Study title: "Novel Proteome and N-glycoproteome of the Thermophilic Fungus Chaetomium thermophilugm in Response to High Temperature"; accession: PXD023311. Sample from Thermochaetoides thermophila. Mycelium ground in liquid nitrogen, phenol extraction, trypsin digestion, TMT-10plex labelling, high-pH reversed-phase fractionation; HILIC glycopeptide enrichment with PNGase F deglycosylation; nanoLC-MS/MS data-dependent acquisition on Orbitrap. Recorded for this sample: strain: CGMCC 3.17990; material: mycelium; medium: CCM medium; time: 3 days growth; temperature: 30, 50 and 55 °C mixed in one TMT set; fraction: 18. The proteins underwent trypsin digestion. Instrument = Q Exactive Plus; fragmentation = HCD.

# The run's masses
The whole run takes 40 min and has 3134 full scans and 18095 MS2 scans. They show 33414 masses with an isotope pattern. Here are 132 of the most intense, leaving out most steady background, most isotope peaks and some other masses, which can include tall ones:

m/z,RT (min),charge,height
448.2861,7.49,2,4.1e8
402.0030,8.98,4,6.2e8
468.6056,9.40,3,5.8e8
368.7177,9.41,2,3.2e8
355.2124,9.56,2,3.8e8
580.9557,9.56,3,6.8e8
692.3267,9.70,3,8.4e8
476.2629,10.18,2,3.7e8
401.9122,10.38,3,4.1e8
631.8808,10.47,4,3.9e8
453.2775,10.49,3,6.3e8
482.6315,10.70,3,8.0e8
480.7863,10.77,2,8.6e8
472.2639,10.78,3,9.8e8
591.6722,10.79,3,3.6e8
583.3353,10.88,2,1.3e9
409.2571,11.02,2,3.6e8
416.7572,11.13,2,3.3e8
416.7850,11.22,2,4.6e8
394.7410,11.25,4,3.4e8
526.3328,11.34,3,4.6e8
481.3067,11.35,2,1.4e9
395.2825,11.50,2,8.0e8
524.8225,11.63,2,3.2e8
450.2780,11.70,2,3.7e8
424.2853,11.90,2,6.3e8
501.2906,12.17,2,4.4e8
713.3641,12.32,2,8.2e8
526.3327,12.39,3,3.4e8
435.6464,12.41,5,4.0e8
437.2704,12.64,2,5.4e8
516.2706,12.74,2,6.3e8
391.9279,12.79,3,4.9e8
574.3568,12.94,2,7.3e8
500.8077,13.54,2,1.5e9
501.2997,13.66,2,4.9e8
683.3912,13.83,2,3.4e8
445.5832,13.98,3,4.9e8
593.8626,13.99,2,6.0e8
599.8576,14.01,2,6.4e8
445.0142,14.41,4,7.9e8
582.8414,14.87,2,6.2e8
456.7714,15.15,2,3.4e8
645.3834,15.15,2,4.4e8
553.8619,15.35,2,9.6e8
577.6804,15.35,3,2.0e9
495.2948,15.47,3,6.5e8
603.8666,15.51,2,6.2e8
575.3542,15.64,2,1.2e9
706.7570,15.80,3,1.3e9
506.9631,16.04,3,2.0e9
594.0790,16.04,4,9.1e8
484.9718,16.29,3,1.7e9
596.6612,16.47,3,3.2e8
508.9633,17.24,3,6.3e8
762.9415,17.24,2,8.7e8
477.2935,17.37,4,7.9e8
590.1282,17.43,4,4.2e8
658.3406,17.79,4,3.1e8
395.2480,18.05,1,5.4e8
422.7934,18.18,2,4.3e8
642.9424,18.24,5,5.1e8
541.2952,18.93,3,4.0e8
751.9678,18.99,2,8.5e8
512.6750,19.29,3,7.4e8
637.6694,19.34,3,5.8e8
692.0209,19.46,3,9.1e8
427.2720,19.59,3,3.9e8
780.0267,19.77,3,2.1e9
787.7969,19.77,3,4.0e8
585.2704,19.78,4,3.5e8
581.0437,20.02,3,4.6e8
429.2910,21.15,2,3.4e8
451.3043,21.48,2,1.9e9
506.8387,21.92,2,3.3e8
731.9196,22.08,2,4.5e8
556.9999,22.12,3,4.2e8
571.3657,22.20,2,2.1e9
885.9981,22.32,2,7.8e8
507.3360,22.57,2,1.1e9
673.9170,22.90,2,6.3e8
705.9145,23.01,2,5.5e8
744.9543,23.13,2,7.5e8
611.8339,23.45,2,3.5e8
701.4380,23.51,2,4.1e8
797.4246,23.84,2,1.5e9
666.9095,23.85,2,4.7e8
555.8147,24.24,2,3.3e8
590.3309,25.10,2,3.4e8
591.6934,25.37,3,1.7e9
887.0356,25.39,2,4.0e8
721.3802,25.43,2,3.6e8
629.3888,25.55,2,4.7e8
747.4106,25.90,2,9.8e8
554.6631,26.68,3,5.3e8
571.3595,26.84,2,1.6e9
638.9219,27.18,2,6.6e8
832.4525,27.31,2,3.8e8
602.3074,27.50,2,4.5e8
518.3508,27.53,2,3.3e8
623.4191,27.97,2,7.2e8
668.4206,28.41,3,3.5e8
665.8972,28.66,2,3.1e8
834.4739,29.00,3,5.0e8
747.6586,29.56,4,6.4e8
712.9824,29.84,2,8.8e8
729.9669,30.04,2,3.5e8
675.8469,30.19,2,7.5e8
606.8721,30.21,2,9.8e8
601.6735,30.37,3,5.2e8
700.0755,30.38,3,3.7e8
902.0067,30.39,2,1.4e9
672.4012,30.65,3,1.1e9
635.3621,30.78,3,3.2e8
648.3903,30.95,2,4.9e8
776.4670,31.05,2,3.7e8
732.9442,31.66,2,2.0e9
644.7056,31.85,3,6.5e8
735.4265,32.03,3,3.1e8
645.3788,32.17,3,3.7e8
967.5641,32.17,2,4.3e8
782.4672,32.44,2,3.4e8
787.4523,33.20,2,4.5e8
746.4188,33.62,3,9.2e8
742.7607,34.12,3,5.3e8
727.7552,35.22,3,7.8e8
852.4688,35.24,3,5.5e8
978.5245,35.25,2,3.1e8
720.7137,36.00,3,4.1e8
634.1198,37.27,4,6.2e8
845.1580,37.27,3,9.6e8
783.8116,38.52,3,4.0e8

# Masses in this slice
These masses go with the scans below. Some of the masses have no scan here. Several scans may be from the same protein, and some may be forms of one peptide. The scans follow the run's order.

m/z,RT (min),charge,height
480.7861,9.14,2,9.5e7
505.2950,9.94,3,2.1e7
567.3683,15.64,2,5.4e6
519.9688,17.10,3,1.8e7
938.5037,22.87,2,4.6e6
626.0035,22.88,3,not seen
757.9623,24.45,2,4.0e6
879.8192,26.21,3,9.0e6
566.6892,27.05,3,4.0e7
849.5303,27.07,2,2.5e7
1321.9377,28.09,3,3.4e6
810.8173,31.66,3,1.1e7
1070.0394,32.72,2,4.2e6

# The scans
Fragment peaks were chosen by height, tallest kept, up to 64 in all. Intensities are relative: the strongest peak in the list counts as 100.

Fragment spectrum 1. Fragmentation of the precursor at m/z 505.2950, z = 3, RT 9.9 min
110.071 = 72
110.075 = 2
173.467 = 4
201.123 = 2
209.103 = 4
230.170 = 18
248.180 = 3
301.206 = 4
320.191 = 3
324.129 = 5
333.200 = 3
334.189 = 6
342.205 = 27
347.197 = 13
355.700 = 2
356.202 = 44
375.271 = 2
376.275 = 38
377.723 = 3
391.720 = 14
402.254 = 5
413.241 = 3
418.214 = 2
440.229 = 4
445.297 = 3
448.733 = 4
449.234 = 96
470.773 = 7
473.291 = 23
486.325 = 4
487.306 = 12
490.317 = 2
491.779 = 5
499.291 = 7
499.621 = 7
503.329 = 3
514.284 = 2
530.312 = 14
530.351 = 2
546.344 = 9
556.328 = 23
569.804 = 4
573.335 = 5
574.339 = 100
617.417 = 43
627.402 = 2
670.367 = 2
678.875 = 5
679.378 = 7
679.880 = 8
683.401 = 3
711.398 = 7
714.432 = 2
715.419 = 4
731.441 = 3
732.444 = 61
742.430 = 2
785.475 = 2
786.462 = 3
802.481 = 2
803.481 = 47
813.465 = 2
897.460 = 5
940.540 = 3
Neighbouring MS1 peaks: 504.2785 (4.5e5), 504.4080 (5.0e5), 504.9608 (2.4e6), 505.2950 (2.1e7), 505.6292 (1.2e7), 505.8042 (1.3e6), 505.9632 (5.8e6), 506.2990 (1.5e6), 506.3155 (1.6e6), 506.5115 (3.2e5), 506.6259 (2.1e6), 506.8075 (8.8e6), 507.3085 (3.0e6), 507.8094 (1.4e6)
Fragment annotation: {"b4": 574.339, "b7++": 449.234, "imm H": 110.071, "y4": 732.444, "y5": 803.481, "b5++": 356.202, "y3": 617.417, "y1": 376.275, "b3": 473.291, "b4-H2O": 556.328, "whole tag": 230.170, "b6++": 391.720, "b5-H2O++": 347.197, "y2-NH3": 487.306, "a4": 546.344, "precursor-NH3+++": 499.621, "precursor-H2O+++": 499.291, "y6++": 470.773, "b5": 711.398, "b7": 897.460, "b2": 402.254, "int(HAD)": 324.129, "b9++": 569.804, "b7-H2O++": 440.229, "b1": 301.206, "y2-H2O": 486.325, "y4-NH3": 715.419, "int(HA)": 209.103, "a5": 683.401, "y6": 940.540, "a3": 445.297, "y4-H2O": 714.432, "y5-H2O": 785.475}
ID: [TMT6plex]-ATATHADLQK[TMT6plex] (prob. 0.99)

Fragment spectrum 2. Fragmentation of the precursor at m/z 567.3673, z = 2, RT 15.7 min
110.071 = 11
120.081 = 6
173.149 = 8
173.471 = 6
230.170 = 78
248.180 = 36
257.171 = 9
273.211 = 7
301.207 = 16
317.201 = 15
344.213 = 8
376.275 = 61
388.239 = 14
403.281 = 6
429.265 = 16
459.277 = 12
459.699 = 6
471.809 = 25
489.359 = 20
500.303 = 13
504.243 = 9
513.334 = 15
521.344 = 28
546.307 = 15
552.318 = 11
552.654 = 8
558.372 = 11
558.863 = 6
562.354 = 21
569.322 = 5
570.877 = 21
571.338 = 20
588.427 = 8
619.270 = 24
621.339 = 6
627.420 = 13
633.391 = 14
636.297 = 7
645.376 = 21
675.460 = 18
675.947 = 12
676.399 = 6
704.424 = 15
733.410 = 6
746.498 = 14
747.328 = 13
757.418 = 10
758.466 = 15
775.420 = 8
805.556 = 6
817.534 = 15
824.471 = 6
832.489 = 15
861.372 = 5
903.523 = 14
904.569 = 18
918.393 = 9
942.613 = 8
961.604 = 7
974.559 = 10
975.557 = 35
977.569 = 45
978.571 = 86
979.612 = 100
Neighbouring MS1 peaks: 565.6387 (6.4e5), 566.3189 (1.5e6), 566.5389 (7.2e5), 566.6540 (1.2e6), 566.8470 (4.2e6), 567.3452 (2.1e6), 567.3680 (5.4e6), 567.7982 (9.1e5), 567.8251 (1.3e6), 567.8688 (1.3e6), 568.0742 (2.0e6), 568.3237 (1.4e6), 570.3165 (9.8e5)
Fragment annotation: {"whole tag": 230.170, "y1": 376.275, "b5": 645.376, "y2": 489.359, "y4": 675.460, "b4": 546.307, "b6": 758.466, "b1": 317.201, "y6": 817.534, "y5": 746.498, "b2": 388.239, "b3": 459.277, "y3": 588.427}
ID: [TMT6plex]-SAASVLK[TMT6plex] (prob. 0.99)

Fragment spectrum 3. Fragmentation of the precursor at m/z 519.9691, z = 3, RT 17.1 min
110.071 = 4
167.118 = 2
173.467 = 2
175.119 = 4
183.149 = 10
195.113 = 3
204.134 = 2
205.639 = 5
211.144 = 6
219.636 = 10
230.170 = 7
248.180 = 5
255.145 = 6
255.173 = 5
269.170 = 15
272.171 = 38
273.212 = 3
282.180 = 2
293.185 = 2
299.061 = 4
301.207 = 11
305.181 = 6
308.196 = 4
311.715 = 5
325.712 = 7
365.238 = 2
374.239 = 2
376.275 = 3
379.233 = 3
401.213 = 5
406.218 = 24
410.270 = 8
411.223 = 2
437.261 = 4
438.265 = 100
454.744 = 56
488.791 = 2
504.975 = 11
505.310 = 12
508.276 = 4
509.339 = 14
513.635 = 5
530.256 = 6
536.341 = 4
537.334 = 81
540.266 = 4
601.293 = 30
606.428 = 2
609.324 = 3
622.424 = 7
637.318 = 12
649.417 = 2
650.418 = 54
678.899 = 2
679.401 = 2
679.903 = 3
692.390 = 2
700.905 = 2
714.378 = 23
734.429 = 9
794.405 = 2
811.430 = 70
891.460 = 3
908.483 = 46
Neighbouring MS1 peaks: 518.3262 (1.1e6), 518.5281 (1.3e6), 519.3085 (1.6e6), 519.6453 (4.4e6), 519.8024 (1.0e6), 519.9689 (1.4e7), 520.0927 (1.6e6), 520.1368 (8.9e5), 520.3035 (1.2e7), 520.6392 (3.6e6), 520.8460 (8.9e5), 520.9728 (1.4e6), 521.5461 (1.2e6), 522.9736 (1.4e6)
Fragment annotation: {"b2": 438.265, "b3": 537.334, "y7": 811.430, "y8++": 454.744, "b4": 650.418, "y8": 908.483, "y2": 272.171, "y5": 601.293, "y7++": 406.218, "y6": 714.378, "b3++": 269.170, "a3": 509.339, "int(PPLAEE)": 637.318, "b1": 301.207, "b2++": 219.636, "int(LP-CO)": 183.149, "a2": 410.270, "whole tag": 230.170, "b4++": 325.712, "a4": 622.424, "y4": 530.256, "int(LP)": 211.144, "y2-NH3": 255.145, "y3": 401.213, "imm H": 110.071, "int(LPP)": 308.196, "y1": 175.119, "int(PPLAE)": 508.276, "int(PLAEE)": 540.266, "int(PPLA)": 379.233, "y8-NH3": 891.460, "a1": 273.212, "int(PP)": 195.113, "b5++": 374.239, "int(PP-CO)": 167.118, "int(PLA)": 282.180, "int(PLAE)": 411.223, "b11++": 692.390, "y7-NH3": 794.405}
ID: [TMT6plex]-AHVLPPLAEEPR (prob. 0.99)

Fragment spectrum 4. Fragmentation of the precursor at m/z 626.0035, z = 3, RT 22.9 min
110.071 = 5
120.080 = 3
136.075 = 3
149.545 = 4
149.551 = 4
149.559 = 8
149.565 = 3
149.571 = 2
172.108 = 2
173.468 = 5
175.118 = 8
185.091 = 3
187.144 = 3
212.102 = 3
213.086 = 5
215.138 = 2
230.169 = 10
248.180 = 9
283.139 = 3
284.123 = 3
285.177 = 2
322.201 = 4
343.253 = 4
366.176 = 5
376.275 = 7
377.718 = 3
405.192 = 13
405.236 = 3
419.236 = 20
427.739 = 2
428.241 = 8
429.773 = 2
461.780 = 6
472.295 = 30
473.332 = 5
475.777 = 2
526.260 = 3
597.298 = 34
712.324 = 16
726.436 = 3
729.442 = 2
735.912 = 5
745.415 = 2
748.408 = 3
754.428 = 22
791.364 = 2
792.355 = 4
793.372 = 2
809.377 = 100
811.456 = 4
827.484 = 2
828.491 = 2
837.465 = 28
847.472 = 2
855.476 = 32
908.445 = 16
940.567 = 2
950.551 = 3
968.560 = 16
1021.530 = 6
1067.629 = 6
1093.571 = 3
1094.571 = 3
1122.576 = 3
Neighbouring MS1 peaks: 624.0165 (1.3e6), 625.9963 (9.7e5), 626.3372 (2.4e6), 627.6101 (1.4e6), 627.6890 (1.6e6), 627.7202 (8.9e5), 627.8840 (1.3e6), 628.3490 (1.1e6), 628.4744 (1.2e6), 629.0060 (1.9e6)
Fragment annotation: {"y7": 809.377, "y5": 597.298, "b6": 855.476, "b2": 472.295, "b6-H2O": 837.465, "b5": 754.428, "b7": 968.560, "y8": 908.445, "y6": 712.324, "y7++": 405.192, "whole tag": 230.169, "y1": 175.118, "b8": 1067.629, "y9": 1021.530, "int(PD)": 213.086, "b1": 343.253, "y7-NH3": 792.355, "int(PGQ)": 283.139, "b7-H2O": 950.551, "int(EPG)": 284.123, "int(PD-CO)": 185.091, "imm Y": 136.075, "a5": 726.436, "int(TL-CO)": 187.144, "y10": 1122.576, "y4": 526.260, "a7": 940.567, "a6": 827.484, "y7-H2O": 791.364, "int(TL)": 215.138}
ID: [TMT6plex]-LEPGQTLVPDASTYR (prob. 0.99)

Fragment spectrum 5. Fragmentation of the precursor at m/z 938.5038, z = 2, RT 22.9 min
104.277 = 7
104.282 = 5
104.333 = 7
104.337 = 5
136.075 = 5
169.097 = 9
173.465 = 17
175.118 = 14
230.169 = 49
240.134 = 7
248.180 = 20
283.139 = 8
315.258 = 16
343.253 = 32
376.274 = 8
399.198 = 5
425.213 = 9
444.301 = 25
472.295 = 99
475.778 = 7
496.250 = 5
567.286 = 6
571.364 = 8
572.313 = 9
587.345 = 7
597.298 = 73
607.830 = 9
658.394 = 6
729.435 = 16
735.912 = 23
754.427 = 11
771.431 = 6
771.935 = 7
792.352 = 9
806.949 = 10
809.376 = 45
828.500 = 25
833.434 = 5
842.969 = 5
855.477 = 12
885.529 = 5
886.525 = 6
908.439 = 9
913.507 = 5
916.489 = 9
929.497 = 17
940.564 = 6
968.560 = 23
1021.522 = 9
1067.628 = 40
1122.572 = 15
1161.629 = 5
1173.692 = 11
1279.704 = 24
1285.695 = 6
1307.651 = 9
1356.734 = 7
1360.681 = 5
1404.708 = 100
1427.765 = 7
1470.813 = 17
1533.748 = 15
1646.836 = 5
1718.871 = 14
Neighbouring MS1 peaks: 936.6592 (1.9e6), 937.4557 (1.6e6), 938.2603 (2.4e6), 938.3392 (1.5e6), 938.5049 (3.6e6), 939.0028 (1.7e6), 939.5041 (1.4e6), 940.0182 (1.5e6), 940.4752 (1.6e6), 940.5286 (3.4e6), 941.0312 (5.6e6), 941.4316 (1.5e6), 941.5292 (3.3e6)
Same neutral mass as scan 4, at another charge and at about the same time. Recurring here: scan 4's b7, b8, y1, y5, y7, y8, y9 and y10.
Fragment annotation: {"y13": 1404.708, "b2": 472.295, "y5": 597.298, "whole tag": 230.169, "y7": 809.376, "b8": 1067.628, "b1": 343.253, "a2": 444.301, "b10": 1279.704, "b7": 968.560, "precursor-H2O++": 929.497, "a1": 315.258, "y10": 1122.572, "y14": 1533.748, "y1": 175.118, "b6": 855.477, "b5": 754.427, "y12": 1307.651, "y8": 908.439, "y7-NH3": 792.352, "y9": 1021.522, "int(PGQ)": 283.139, "a7": 940.564, "imm Y": 136.075}
ID: [TMT6plex]-LEPGQTLVPDASTYR (prob. 0.99)

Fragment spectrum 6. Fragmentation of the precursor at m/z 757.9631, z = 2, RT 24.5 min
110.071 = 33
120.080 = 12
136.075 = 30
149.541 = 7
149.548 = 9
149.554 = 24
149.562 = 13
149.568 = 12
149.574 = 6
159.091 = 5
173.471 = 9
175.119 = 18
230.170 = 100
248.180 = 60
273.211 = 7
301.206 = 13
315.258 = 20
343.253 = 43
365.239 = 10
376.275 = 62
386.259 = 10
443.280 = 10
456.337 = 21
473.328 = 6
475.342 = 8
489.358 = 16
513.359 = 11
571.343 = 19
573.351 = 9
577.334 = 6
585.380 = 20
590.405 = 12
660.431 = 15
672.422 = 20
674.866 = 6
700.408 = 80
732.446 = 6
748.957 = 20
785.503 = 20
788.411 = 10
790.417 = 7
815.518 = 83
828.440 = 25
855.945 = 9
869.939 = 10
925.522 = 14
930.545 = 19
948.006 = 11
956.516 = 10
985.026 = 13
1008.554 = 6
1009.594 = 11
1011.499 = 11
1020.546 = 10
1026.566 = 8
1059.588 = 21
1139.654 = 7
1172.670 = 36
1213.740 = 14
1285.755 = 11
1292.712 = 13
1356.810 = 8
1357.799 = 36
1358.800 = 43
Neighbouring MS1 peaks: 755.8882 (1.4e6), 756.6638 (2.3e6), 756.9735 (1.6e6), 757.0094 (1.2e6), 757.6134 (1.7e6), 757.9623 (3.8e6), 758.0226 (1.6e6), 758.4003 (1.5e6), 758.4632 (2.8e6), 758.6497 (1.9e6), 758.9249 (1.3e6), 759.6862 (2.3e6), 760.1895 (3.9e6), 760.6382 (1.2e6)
Fragment annotation: {"whole tag": 230.170, "y6": 815.518, "b4": 700.408, "y1": 376.275, "b1": 343.253, "y9": 1172.670, "b2": 456.337, "y8": 1059.588, "b3": 585.380, "precursor-H2O++": 748.957, "a1": 315.258, "y7": 930.545, "y2": 489.358, "b7": 925.522, "y3": 590.405, "b8": 1026.566, "b9": 1139.654, "b8-H2O": 1008.554}
ID: [TMT6plex]-ILEDGPATLK[TMT6plex] (prob. 0.99)

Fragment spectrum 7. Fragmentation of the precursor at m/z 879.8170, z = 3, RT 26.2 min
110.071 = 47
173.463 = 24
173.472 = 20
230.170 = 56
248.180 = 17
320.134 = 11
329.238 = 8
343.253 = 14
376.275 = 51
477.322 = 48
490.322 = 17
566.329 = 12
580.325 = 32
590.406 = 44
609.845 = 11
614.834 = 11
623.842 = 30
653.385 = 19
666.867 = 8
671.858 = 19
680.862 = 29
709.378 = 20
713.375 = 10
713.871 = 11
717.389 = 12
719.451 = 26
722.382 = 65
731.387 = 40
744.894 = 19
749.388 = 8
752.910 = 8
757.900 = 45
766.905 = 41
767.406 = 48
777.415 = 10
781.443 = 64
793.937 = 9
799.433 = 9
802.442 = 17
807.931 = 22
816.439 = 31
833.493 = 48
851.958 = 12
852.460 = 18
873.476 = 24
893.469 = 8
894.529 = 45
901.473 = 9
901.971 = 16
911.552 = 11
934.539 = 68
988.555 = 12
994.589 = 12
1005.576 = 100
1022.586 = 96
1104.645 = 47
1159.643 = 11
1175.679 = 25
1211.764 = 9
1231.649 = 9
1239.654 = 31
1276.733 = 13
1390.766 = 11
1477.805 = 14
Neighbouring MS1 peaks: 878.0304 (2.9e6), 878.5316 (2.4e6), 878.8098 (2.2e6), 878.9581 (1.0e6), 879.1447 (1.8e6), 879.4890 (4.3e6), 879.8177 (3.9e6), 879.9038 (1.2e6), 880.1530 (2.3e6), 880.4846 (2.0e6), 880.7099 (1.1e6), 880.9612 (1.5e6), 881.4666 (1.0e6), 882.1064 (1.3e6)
Fragment annotation: {"y7": 1005.576, "b6": 1022.586, "y6": 934.539, "b10-H2O++": 722.382, "b4": 781.443, "whole tag": 230.170, "y1": 376.275, "y2": 477.322, "b11++ M+1": 767.406, "y5": 833.493, "y8": 1104.645, "imm H": 110.071, "b11-H2O++": 757.900, "b5": 894.529, "y3": 590.406, "b11++": 766.905, "b10++": 731.387, "b7++": 580.325, "b12++": 816.439, "b8++": 623.842, "b9++": 680.862, "y4": 719.451, "y9": 1175.679, "precursor-H2O+++": 873.476, "y13++": 807.931, "b3": 653.385, "b9-H2O++": 671.858, "b13++ M+1": 852.460, "b2": 490.322, "b1": 343.253, "y12": 1477.805, "y10": 1276.733, "b13++": 851.958, "a6": 994.589, "y7-NH3": 988.555, "b7": 1159.643, "y11": 1390.766, "b8-H2O++": 614.834, "b14-H2O++": 893.469}
ID: [TMT6plex]-LFYQLQHSNTAVATNELTK[TMT6plex] isolated at M+1 (prob. 0.99)

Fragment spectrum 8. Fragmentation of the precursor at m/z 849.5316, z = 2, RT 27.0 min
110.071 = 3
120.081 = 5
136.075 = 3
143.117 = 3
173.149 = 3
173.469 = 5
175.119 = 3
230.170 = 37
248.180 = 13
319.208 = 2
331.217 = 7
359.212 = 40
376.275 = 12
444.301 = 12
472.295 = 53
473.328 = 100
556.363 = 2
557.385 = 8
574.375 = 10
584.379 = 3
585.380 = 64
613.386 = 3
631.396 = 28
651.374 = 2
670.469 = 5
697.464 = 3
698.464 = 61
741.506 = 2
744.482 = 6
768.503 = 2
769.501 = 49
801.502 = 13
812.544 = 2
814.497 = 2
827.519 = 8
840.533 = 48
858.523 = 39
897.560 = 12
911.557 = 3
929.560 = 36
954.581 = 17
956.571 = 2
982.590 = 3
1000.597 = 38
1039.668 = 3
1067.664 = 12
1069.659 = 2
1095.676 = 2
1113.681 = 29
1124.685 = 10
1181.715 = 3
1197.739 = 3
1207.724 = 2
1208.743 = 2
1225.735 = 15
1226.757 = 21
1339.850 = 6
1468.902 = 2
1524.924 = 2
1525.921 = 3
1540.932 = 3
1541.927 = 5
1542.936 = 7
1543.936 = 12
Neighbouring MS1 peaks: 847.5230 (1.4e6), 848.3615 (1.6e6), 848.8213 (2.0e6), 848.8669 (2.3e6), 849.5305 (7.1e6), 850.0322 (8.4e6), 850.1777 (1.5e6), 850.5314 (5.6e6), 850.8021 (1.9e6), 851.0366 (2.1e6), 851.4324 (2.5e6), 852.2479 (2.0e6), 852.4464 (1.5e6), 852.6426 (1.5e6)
Fragment annotation: {"y2": 473.328, "b3": 585.380, "b4": 698.464, "b2": 472.295, "b5": 769.501, "b6": 840.533, "b1": 359.212, "y7": 858.523, "y9": 1000.597, "whole tag": 230.170, "y8": 929.560, "y10": 1113.681, "y4": 631.396, "y11": 1226.757, "b8": 954.581, "b11": 1225.735, "y6": 801.502, "b9": 1067.664, "b7": 897.560, "a2": 444.301, "y1": 376.275, "b10": 1124.685, "y3": 574.375, "a3": 557.385, "a1": 331.217, "y5": 744.482, "y12": 1339.850, "a4": 670.469, "y9-H2O": 982.590, "y4-H2O": 613.386, "a9": 1039.668, "a11": 1197.739, "y8-H2O": 911.557, "y3-H2O": 556.363, "y10-H2O": 1095.676, "b11-H2O": 1207.724, "a5": 741.506, "a6": 812.544}
ID: [TMT6plex]-EIILAAGGLGTPK[TMT6plex] (prob. 0.99)

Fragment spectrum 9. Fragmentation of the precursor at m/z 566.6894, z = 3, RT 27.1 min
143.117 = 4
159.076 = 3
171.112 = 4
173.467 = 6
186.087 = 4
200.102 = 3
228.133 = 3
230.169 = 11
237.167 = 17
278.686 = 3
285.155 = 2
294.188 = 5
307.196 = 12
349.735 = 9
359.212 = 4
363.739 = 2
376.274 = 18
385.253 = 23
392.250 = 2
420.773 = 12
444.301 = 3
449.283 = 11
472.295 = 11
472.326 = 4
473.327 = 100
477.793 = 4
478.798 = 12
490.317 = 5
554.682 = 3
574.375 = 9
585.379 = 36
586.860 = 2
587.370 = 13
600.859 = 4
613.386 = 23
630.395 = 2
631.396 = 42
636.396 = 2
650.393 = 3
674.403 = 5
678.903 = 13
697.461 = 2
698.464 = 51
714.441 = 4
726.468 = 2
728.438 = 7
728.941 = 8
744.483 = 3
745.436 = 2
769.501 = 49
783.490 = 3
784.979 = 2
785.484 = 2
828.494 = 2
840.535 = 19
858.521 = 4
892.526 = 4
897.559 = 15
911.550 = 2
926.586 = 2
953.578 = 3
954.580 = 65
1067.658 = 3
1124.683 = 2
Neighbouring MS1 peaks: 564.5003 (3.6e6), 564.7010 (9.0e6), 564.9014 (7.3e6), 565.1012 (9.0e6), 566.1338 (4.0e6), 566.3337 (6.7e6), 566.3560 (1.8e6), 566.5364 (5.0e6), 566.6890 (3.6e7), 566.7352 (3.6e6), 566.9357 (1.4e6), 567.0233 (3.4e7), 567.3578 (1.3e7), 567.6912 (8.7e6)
Same neutral mass as scan 8, in a different charge state and at about the same time. Recurring here: that scan's b9, b10, y1, y2, y3, y4, y5 and y7.
Fragment annotation: {"y2": 473.327, "b8": 954.580, "b4": 698.464, "b5": 769.501, "y4": 631.396, "b3": 585.379, "y4-H2O": 613.386, "b6": 840.535, "y1": 376.274, "y2++": 237.167, "b7": 897.559, "y4-H2O++": 307.196, "b2": 472.295, "whole tag": 230.169, "y3": 574.375, "y7": 858.521, "int(AGG)": 186.087, "b1": 359.212, "int(GL-CO)": 143.117, "int(GL)": 171.112, "int(GT)": 159.076, "b9": 1067.658, "int(GGL)": 228.133, "int(AAG)": 200.102, "y3-H2O++": 278.686, "a2": 444.301, "y6-H2O": 783.490, "y5": 744.483, "int(GGLG)": 285.155, "y5-H2O++": 363.739, "b10": 1124.683, "y8-H2O": 911.550, "a8": 926.586, "y5-H2O": 726.468, "y6-H2O++": 392.250}
ID: [TMT6plex]-EIILAAGGLGTPK[TMT6plex] (prob. 0.99)

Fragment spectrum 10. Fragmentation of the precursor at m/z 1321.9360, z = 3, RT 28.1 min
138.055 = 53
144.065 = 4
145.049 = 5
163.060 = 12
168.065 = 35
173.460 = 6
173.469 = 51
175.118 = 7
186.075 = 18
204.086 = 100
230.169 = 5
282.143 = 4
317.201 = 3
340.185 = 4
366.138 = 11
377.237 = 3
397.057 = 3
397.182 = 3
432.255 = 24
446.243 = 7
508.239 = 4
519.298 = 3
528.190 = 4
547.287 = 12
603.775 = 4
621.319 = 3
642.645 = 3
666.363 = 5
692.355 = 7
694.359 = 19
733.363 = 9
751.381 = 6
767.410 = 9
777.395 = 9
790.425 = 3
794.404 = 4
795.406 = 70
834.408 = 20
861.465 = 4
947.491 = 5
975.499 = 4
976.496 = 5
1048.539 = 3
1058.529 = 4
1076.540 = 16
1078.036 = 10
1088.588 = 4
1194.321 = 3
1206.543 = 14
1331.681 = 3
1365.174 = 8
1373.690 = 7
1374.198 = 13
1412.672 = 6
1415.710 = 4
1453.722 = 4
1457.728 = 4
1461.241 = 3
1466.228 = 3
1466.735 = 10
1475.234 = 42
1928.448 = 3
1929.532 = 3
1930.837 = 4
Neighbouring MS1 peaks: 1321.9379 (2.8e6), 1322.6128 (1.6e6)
Fragment annotation: {"oxonium HexNAc": 204.086, "b5": 795.406, "oxonium HexNAc fragment": 138.055, "Y1++": 1475.234, "oxonium HexNAc-2H2O": 168.065, "y4": 432.255, "y7": 834.408, "b4": 694.359, "oxonium HexNAc-H2O": 186.075, "b8": 1076.540, "Y0++ M+1": 1374.198, "b3": 547.287, "oxonium HexHexNAc": 366.138, "a5": 767.410, "y6": 733.363, "b5-H2O": 777.395, "Y0++": 1373.690, "y1": 175.118, "b2": 446.243, "y8": 947.491, "whole tag": 230.169, "y19++": 976.496, "a4": 666.363, "oxonium Hex2HexNAc": 528.190, "int(PPS)": 282.143, "int(PEL)": 340.185, "oxonium HexNAc fragment": 144.065, "b11": 1415.710, "b8-H2O": 1058.529, "int(PPSPE)": 508.239, "a3": 519.298, "int(PPSPEL)": 621.319, "b1": 317.201}
ID: [TMT6plex]-SETFTPPSPELAAAGN[Glycan:HexNAc2Hex5]ITWDGSIR isolated at M+1 (prob. 0.90)

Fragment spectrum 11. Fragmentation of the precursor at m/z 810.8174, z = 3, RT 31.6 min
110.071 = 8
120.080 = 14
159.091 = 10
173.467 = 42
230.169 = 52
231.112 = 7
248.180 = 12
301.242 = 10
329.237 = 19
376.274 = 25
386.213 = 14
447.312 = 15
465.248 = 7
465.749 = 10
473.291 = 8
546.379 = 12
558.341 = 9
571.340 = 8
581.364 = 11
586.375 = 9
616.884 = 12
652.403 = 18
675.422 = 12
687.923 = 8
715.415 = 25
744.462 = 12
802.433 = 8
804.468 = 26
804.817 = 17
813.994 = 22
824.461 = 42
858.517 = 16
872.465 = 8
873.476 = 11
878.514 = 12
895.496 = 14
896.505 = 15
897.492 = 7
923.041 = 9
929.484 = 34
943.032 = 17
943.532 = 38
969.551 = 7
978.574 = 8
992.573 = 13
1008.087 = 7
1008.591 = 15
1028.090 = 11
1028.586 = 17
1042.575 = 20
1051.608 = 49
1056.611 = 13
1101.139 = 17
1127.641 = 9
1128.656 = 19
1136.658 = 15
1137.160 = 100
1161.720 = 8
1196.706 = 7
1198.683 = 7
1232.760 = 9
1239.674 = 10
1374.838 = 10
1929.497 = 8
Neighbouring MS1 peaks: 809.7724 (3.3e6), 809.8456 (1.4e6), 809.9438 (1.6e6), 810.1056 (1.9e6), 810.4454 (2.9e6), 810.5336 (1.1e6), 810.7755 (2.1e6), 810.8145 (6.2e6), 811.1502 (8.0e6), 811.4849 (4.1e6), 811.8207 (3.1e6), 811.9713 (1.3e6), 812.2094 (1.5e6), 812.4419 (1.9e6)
Fragment annotation: {"whole tag": 230.169, "y16++": 1051.608, "b7": 943.532, "y5": 804.468, "b5": 715.415, "y1": 376.274, "b12++": 813.994, "b1": 329.237, "y8++": 652.403, "b14++": 943.032, "b16++ M+1": 1028.586, "precursor-H2O+++": 804.817, "y12++": 858.517, "y15++ M+1": 1008.591, "y2": 447.312, "b15++": 992.573, "b8": 1056.611, "b13++": 878.514, "y7++": 616.884, "y4": 675.422, "y10++": 744.462, "y3": 546.379, "b16++": 1028.090, "y6++": 581.364, "y9": 1374.838, "a1": 301.242, "y7": 1232.760, "y13++": 923.041, "b4": 586.375, "b9": 1127.641, "int(AK[TMT6plex]E)": 558.341, "y6": 1161.720, "b3": 473.291, "y9++": 687.923, "b10": 1198.683, "y15++": 1008.087}
ID: [TMT6plex]-VSGLEVELAAAK[TMT6plex]EEVAK[TMT6plex] (prob. 0.99)
Probable co-eluting peptide: [TMT6plex]-AQAATEAGLFTEIAPIEVPGGR/3 at m/z 809.77, with y4 386.213, b4 571.340, y8 824.461, b7 872.465, y9 895.496, b8 929.484, b9 1042.575

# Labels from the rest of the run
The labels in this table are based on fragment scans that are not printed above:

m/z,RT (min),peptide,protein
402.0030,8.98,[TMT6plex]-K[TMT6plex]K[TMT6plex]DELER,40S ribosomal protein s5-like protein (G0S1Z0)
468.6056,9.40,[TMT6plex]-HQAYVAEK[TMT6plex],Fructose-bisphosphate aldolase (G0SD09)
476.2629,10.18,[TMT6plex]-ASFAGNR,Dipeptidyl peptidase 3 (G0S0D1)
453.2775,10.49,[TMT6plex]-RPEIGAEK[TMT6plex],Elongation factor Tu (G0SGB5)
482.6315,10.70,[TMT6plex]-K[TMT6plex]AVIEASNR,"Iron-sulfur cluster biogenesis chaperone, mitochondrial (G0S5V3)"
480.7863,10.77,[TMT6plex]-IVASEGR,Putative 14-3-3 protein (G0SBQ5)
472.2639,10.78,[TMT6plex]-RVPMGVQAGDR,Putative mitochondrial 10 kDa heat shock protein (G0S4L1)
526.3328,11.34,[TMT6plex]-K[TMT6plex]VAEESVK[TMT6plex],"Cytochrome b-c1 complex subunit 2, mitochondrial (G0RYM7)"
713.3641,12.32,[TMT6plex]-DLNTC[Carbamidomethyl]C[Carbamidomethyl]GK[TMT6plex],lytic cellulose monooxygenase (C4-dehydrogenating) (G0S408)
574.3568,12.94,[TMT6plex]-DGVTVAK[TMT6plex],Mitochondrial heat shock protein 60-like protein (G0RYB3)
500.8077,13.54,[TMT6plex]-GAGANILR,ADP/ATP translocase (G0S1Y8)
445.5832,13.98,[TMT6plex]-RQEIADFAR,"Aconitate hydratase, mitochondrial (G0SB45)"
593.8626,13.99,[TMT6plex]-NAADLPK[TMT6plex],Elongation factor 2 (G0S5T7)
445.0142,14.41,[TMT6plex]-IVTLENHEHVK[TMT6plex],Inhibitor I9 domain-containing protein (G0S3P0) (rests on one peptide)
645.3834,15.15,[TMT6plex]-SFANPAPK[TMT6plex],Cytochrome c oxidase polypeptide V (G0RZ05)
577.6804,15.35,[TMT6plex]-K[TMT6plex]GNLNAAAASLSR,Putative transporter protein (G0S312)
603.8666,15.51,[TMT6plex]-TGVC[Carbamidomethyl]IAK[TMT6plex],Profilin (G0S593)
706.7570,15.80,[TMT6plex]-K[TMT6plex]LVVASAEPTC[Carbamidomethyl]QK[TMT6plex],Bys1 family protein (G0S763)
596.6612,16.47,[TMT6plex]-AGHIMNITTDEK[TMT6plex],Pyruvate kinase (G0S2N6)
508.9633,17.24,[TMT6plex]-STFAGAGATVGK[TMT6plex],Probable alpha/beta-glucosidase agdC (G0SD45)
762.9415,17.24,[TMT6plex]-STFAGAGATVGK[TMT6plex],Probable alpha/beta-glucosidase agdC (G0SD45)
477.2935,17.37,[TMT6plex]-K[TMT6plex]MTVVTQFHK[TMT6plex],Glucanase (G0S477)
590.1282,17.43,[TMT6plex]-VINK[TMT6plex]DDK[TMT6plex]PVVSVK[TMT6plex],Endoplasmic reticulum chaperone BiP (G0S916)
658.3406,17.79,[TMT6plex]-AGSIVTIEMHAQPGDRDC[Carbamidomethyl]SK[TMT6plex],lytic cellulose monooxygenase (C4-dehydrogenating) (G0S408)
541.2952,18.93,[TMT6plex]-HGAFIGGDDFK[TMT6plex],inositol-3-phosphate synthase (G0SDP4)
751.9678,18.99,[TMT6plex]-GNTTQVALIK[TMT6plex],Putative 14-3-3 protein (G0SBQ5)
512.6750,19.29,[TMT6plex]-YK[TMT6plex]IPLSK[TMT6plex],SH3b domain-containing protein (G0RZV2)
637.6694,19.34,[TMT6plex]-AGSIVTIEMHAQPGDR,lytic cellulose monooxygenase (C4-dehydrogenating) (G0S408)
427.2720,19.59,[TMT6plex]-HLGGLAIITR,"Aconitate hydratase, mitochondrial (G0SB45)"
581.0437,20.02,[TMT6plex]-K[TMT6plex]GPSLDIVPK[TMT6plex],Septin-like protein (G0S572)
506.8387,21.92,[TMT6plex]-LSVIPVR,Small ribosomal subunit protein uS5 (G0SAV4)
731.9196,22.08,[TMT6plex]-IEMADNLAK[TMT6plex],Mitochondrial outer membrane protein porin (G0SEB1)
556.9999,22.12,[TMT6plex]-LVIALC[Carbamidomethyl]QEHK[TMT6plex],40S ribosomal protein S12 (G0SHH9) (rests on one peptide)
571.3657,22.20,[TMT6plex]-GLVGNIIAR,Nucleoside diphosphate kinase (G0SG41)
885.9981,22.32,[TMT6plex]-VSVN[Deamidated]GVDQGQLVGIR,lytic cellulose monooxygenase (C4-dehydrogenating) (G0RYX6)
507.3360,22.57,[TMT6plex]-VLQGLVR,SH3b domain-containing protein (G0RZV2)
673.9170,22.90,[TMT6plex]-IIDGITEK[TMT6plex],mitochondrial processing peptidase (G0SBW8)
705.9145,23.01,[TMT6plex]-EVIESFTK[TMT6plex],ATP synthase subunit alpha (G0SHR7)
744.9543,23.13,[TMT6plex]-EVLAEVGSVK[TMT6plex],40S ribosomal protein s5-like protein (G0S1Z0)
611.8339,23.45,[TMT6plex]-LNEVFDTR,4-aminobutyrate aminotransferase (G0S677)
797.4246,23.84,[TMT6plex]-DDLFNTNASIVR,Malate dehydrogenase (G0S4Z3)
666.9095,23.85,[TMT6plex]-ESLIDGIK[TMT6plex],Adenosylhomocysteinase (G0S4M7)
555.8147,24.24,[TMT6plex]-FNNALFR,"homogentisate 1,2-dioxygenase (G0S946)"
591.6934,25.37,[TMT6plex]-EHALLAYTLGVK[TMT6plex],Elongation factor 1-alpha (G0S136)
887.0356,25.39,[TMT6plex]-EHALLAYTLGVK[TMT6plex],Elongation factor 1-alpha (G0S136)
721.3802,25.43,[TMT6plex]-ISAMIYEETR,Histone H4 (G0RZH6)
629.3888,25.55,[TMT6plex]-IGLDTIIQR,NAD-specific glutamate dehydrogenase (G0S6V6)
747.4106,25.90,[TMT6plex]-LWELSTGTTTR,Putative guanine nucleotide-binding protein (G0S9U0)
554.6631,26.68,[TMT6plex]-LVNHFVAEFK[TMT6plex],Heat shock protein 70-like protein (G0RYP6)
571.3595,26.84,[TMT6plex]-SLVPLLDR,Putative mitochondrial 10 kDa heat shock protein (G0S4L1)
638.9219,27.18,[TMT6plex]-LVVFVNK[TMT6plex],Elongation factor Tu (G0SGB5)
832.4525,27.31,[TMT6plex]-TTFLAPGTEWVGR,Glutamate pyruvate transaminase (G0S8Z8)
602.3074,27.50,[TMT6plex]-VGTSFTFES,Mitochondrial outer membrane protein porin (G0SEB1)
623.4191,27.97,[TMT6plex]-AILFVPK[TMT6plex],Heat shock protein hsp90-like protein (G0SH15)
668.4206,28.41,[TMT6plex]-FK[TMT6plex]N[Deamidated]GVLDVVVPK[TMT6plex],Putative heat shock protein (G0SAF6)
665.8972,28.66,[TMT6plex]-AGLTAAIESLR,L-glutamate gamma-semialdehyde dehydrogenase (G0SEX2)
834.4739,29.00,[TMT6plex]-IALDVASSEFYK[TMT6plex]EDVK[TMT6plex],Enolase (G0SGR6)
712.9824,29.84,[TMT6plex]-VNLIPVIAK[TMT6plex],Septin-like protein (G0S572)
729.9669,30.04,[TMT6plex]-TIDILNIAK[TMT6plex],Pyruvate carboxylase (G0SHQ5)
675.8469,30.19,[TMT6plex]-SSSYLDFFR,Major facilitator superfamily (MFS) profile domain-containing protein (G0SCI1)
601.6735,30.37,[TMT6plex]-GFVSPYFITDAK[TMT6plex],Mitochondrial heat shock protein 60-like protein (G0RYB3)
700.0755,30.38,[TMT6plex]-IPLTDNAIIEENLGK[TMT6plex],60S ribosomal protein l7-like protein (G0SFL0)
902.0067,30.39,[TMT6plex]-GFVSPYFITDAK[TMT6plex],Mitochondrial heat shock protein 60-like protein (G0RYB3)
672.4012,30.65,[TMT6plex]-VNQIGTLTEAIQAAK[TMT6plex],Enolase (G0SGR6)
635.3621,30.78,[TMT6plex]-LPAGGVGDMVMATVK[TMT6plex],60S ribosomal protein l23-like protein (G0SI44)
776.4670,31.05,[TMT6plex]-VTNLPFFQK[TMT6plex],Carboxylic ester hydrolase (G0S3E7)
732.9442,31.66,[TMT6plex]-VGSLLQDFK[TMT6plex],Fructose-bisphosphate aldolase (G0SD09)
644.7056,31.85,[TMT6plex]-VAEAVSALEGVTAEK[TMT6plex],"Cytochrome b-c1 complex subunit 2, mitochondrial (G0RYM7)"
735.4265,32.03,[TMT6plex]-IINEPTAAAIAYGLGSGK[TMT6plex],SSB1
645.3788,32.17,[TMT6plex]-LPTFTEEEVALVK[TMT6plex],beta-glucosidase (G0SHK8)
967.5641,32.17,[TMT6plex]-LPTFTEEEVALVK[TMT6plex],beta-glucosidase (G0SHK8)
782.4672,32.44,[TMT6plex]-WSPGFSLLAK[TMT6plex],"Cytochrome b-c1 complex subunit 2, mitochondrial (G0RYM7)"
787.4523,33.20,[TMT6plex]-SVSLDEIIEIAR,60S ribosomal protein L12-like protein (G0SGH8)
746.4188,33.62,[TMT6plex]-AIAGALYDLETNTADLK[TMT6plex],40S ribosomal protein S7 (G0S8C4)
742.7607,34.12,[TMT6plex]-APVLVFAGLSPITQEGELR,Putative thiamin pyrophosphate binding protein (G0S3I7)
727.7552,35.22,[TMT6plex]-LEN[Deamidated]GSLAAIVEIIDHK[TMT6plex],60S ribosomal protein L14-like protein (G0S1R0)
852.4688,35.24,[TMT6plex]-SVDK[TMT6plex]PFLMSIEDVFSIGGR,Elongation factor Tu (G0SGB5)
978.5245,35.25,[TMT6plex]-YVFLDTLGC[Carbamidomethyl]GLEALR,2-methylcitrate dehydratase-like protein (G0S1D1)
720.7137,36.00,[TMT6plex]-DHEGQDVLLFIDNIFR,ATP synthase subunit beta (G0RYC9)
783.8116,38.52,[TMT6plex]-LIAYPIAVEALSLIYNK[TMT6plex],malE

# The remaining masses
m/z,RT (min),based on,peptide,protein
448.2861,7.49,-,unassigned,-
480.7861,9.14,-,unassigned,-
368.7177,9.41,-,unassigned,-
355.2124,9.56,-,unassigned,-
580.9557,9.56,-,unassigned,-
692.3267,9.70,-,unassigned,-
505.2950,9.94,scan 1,[TMT6plex]-ATATHADLQK[TMT6plex],Uncharacterized protein (G0SAQ6)
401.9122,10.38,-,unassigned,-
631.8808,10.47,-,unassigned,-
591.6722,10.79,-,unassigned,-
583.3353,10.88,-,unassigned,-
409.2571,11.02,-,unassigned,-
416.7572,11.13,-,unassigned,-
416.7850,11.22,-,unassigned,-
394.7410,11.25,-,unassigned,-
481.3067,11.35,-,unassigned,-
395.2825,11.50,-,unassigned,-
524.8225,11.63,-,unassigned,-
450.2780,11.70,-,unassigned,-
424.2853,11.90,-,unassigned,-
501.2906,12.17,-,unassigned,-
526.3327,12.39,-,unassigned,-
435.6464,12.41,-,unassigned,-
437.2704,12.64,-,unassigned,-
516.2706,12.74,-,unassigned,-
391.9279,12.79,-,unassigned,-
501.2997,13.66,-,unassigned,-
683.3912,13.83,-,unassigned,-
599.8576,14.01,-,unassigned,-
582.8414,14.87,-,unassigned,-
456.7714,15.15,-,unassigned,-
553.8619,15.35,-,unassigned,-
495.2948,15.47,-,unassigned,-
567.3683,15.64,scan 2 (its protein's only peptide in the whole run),[TMT6plex]-SAASVLK[TMT6plex],5'-3' exoribonuclease (G0S058) (rests on one peptide)
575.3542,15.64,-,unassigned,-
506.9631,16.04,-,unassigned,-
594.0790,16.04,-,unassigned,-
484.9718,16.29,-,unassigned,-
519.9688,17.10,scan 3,[TMT6plex]-AHVLPPLAEEPR,ubiquitinyl hydrolase 1 (G0SF90)
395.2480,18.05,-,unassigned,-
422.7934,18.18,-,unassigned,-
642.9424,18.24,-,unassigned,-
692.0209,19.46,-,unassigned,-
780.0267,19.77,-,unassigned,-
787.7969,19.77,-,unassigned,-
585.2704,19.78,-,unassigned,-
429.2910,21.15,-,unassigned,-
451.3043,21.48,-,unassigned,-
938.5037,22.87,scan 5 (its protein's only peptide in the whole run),[TMT6plex]-LEPGQTLVPDASTYR,Putative ribosome assembly protein (G0SFZ7) (rests on one peptide)
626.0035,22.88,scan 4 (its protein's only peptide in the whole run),[TMT6plex]-LEPGQTLVPDASTYR,Putative ribosome assembly protein (G0SFZ7) (rests on one peptide)
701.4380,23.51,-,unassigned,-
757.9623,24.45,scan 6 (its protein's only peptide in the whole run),[TMT6plex]-ILEDGPATLK[TMT6plex],NUP84 (rests on one peptide)
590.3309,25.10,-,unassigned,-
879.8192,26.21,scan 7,[TMT6plex]-LFYQLQHSNTAVATNELTK[TMT6plex] isolated at M+1,ubiquitinyl hydrolase 1 (G0SF90)
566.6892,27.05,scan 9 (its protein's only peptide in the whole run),[TMT6plex]-EIILAAGGLGTPK[TMT6plex],Uncharacterized protein (G0SAW6) (rests on one peptide)
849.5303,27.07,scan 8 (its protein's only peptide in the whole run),[TMT6plex]-EIILAAGGLGTPK[TMT6plex],Uncharacterized protein (G0SAW6) (rests on one peptide)
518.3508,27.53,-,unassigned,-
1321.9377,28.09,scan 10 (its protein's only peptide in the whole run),[TMT6plex]-SETFTPPSPELAAAGN[Glycan:HexNAc2Hex5]ITWDGSIR isolated at M+1,Uncharacterized protein (G0SAW6) (rests on one peptide)
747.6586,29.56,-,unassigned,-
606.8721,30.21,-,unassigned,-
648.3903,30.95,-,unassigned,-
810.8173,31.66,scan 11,[TMT6plex]-VSGLEVELAAAK[TMT6plex]EEVAK[TMT6plex],Uncharacterized protein (G0SAQ6)
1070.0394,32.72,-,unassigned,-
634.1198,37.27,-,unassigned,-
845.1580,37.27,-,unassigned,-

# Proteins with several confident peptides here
- Scans 1 and 11: 2 peptides of Uncharacterized protein (CTHT_0043130, G0SAQ6, Chaetomium thermophilum). These scans cover residues 614-640 of its 1294 residues.
- Scans 3 and 7: 2 peptides of ubiquitinyl hydrolase 1 (CTHT_0061210, G0SF90, Chaetomium thermophilum). These scans cover residues 81-92 and 303-321 of its 1195 residues.
- Scans 8, 9 and 10: 2 peptides of Uncharacterized protein (CTHT_0048040, G0SAW6, Chaetomium thermophilum). These scans cover residues 176-199 and 314-326 of its 651 residues.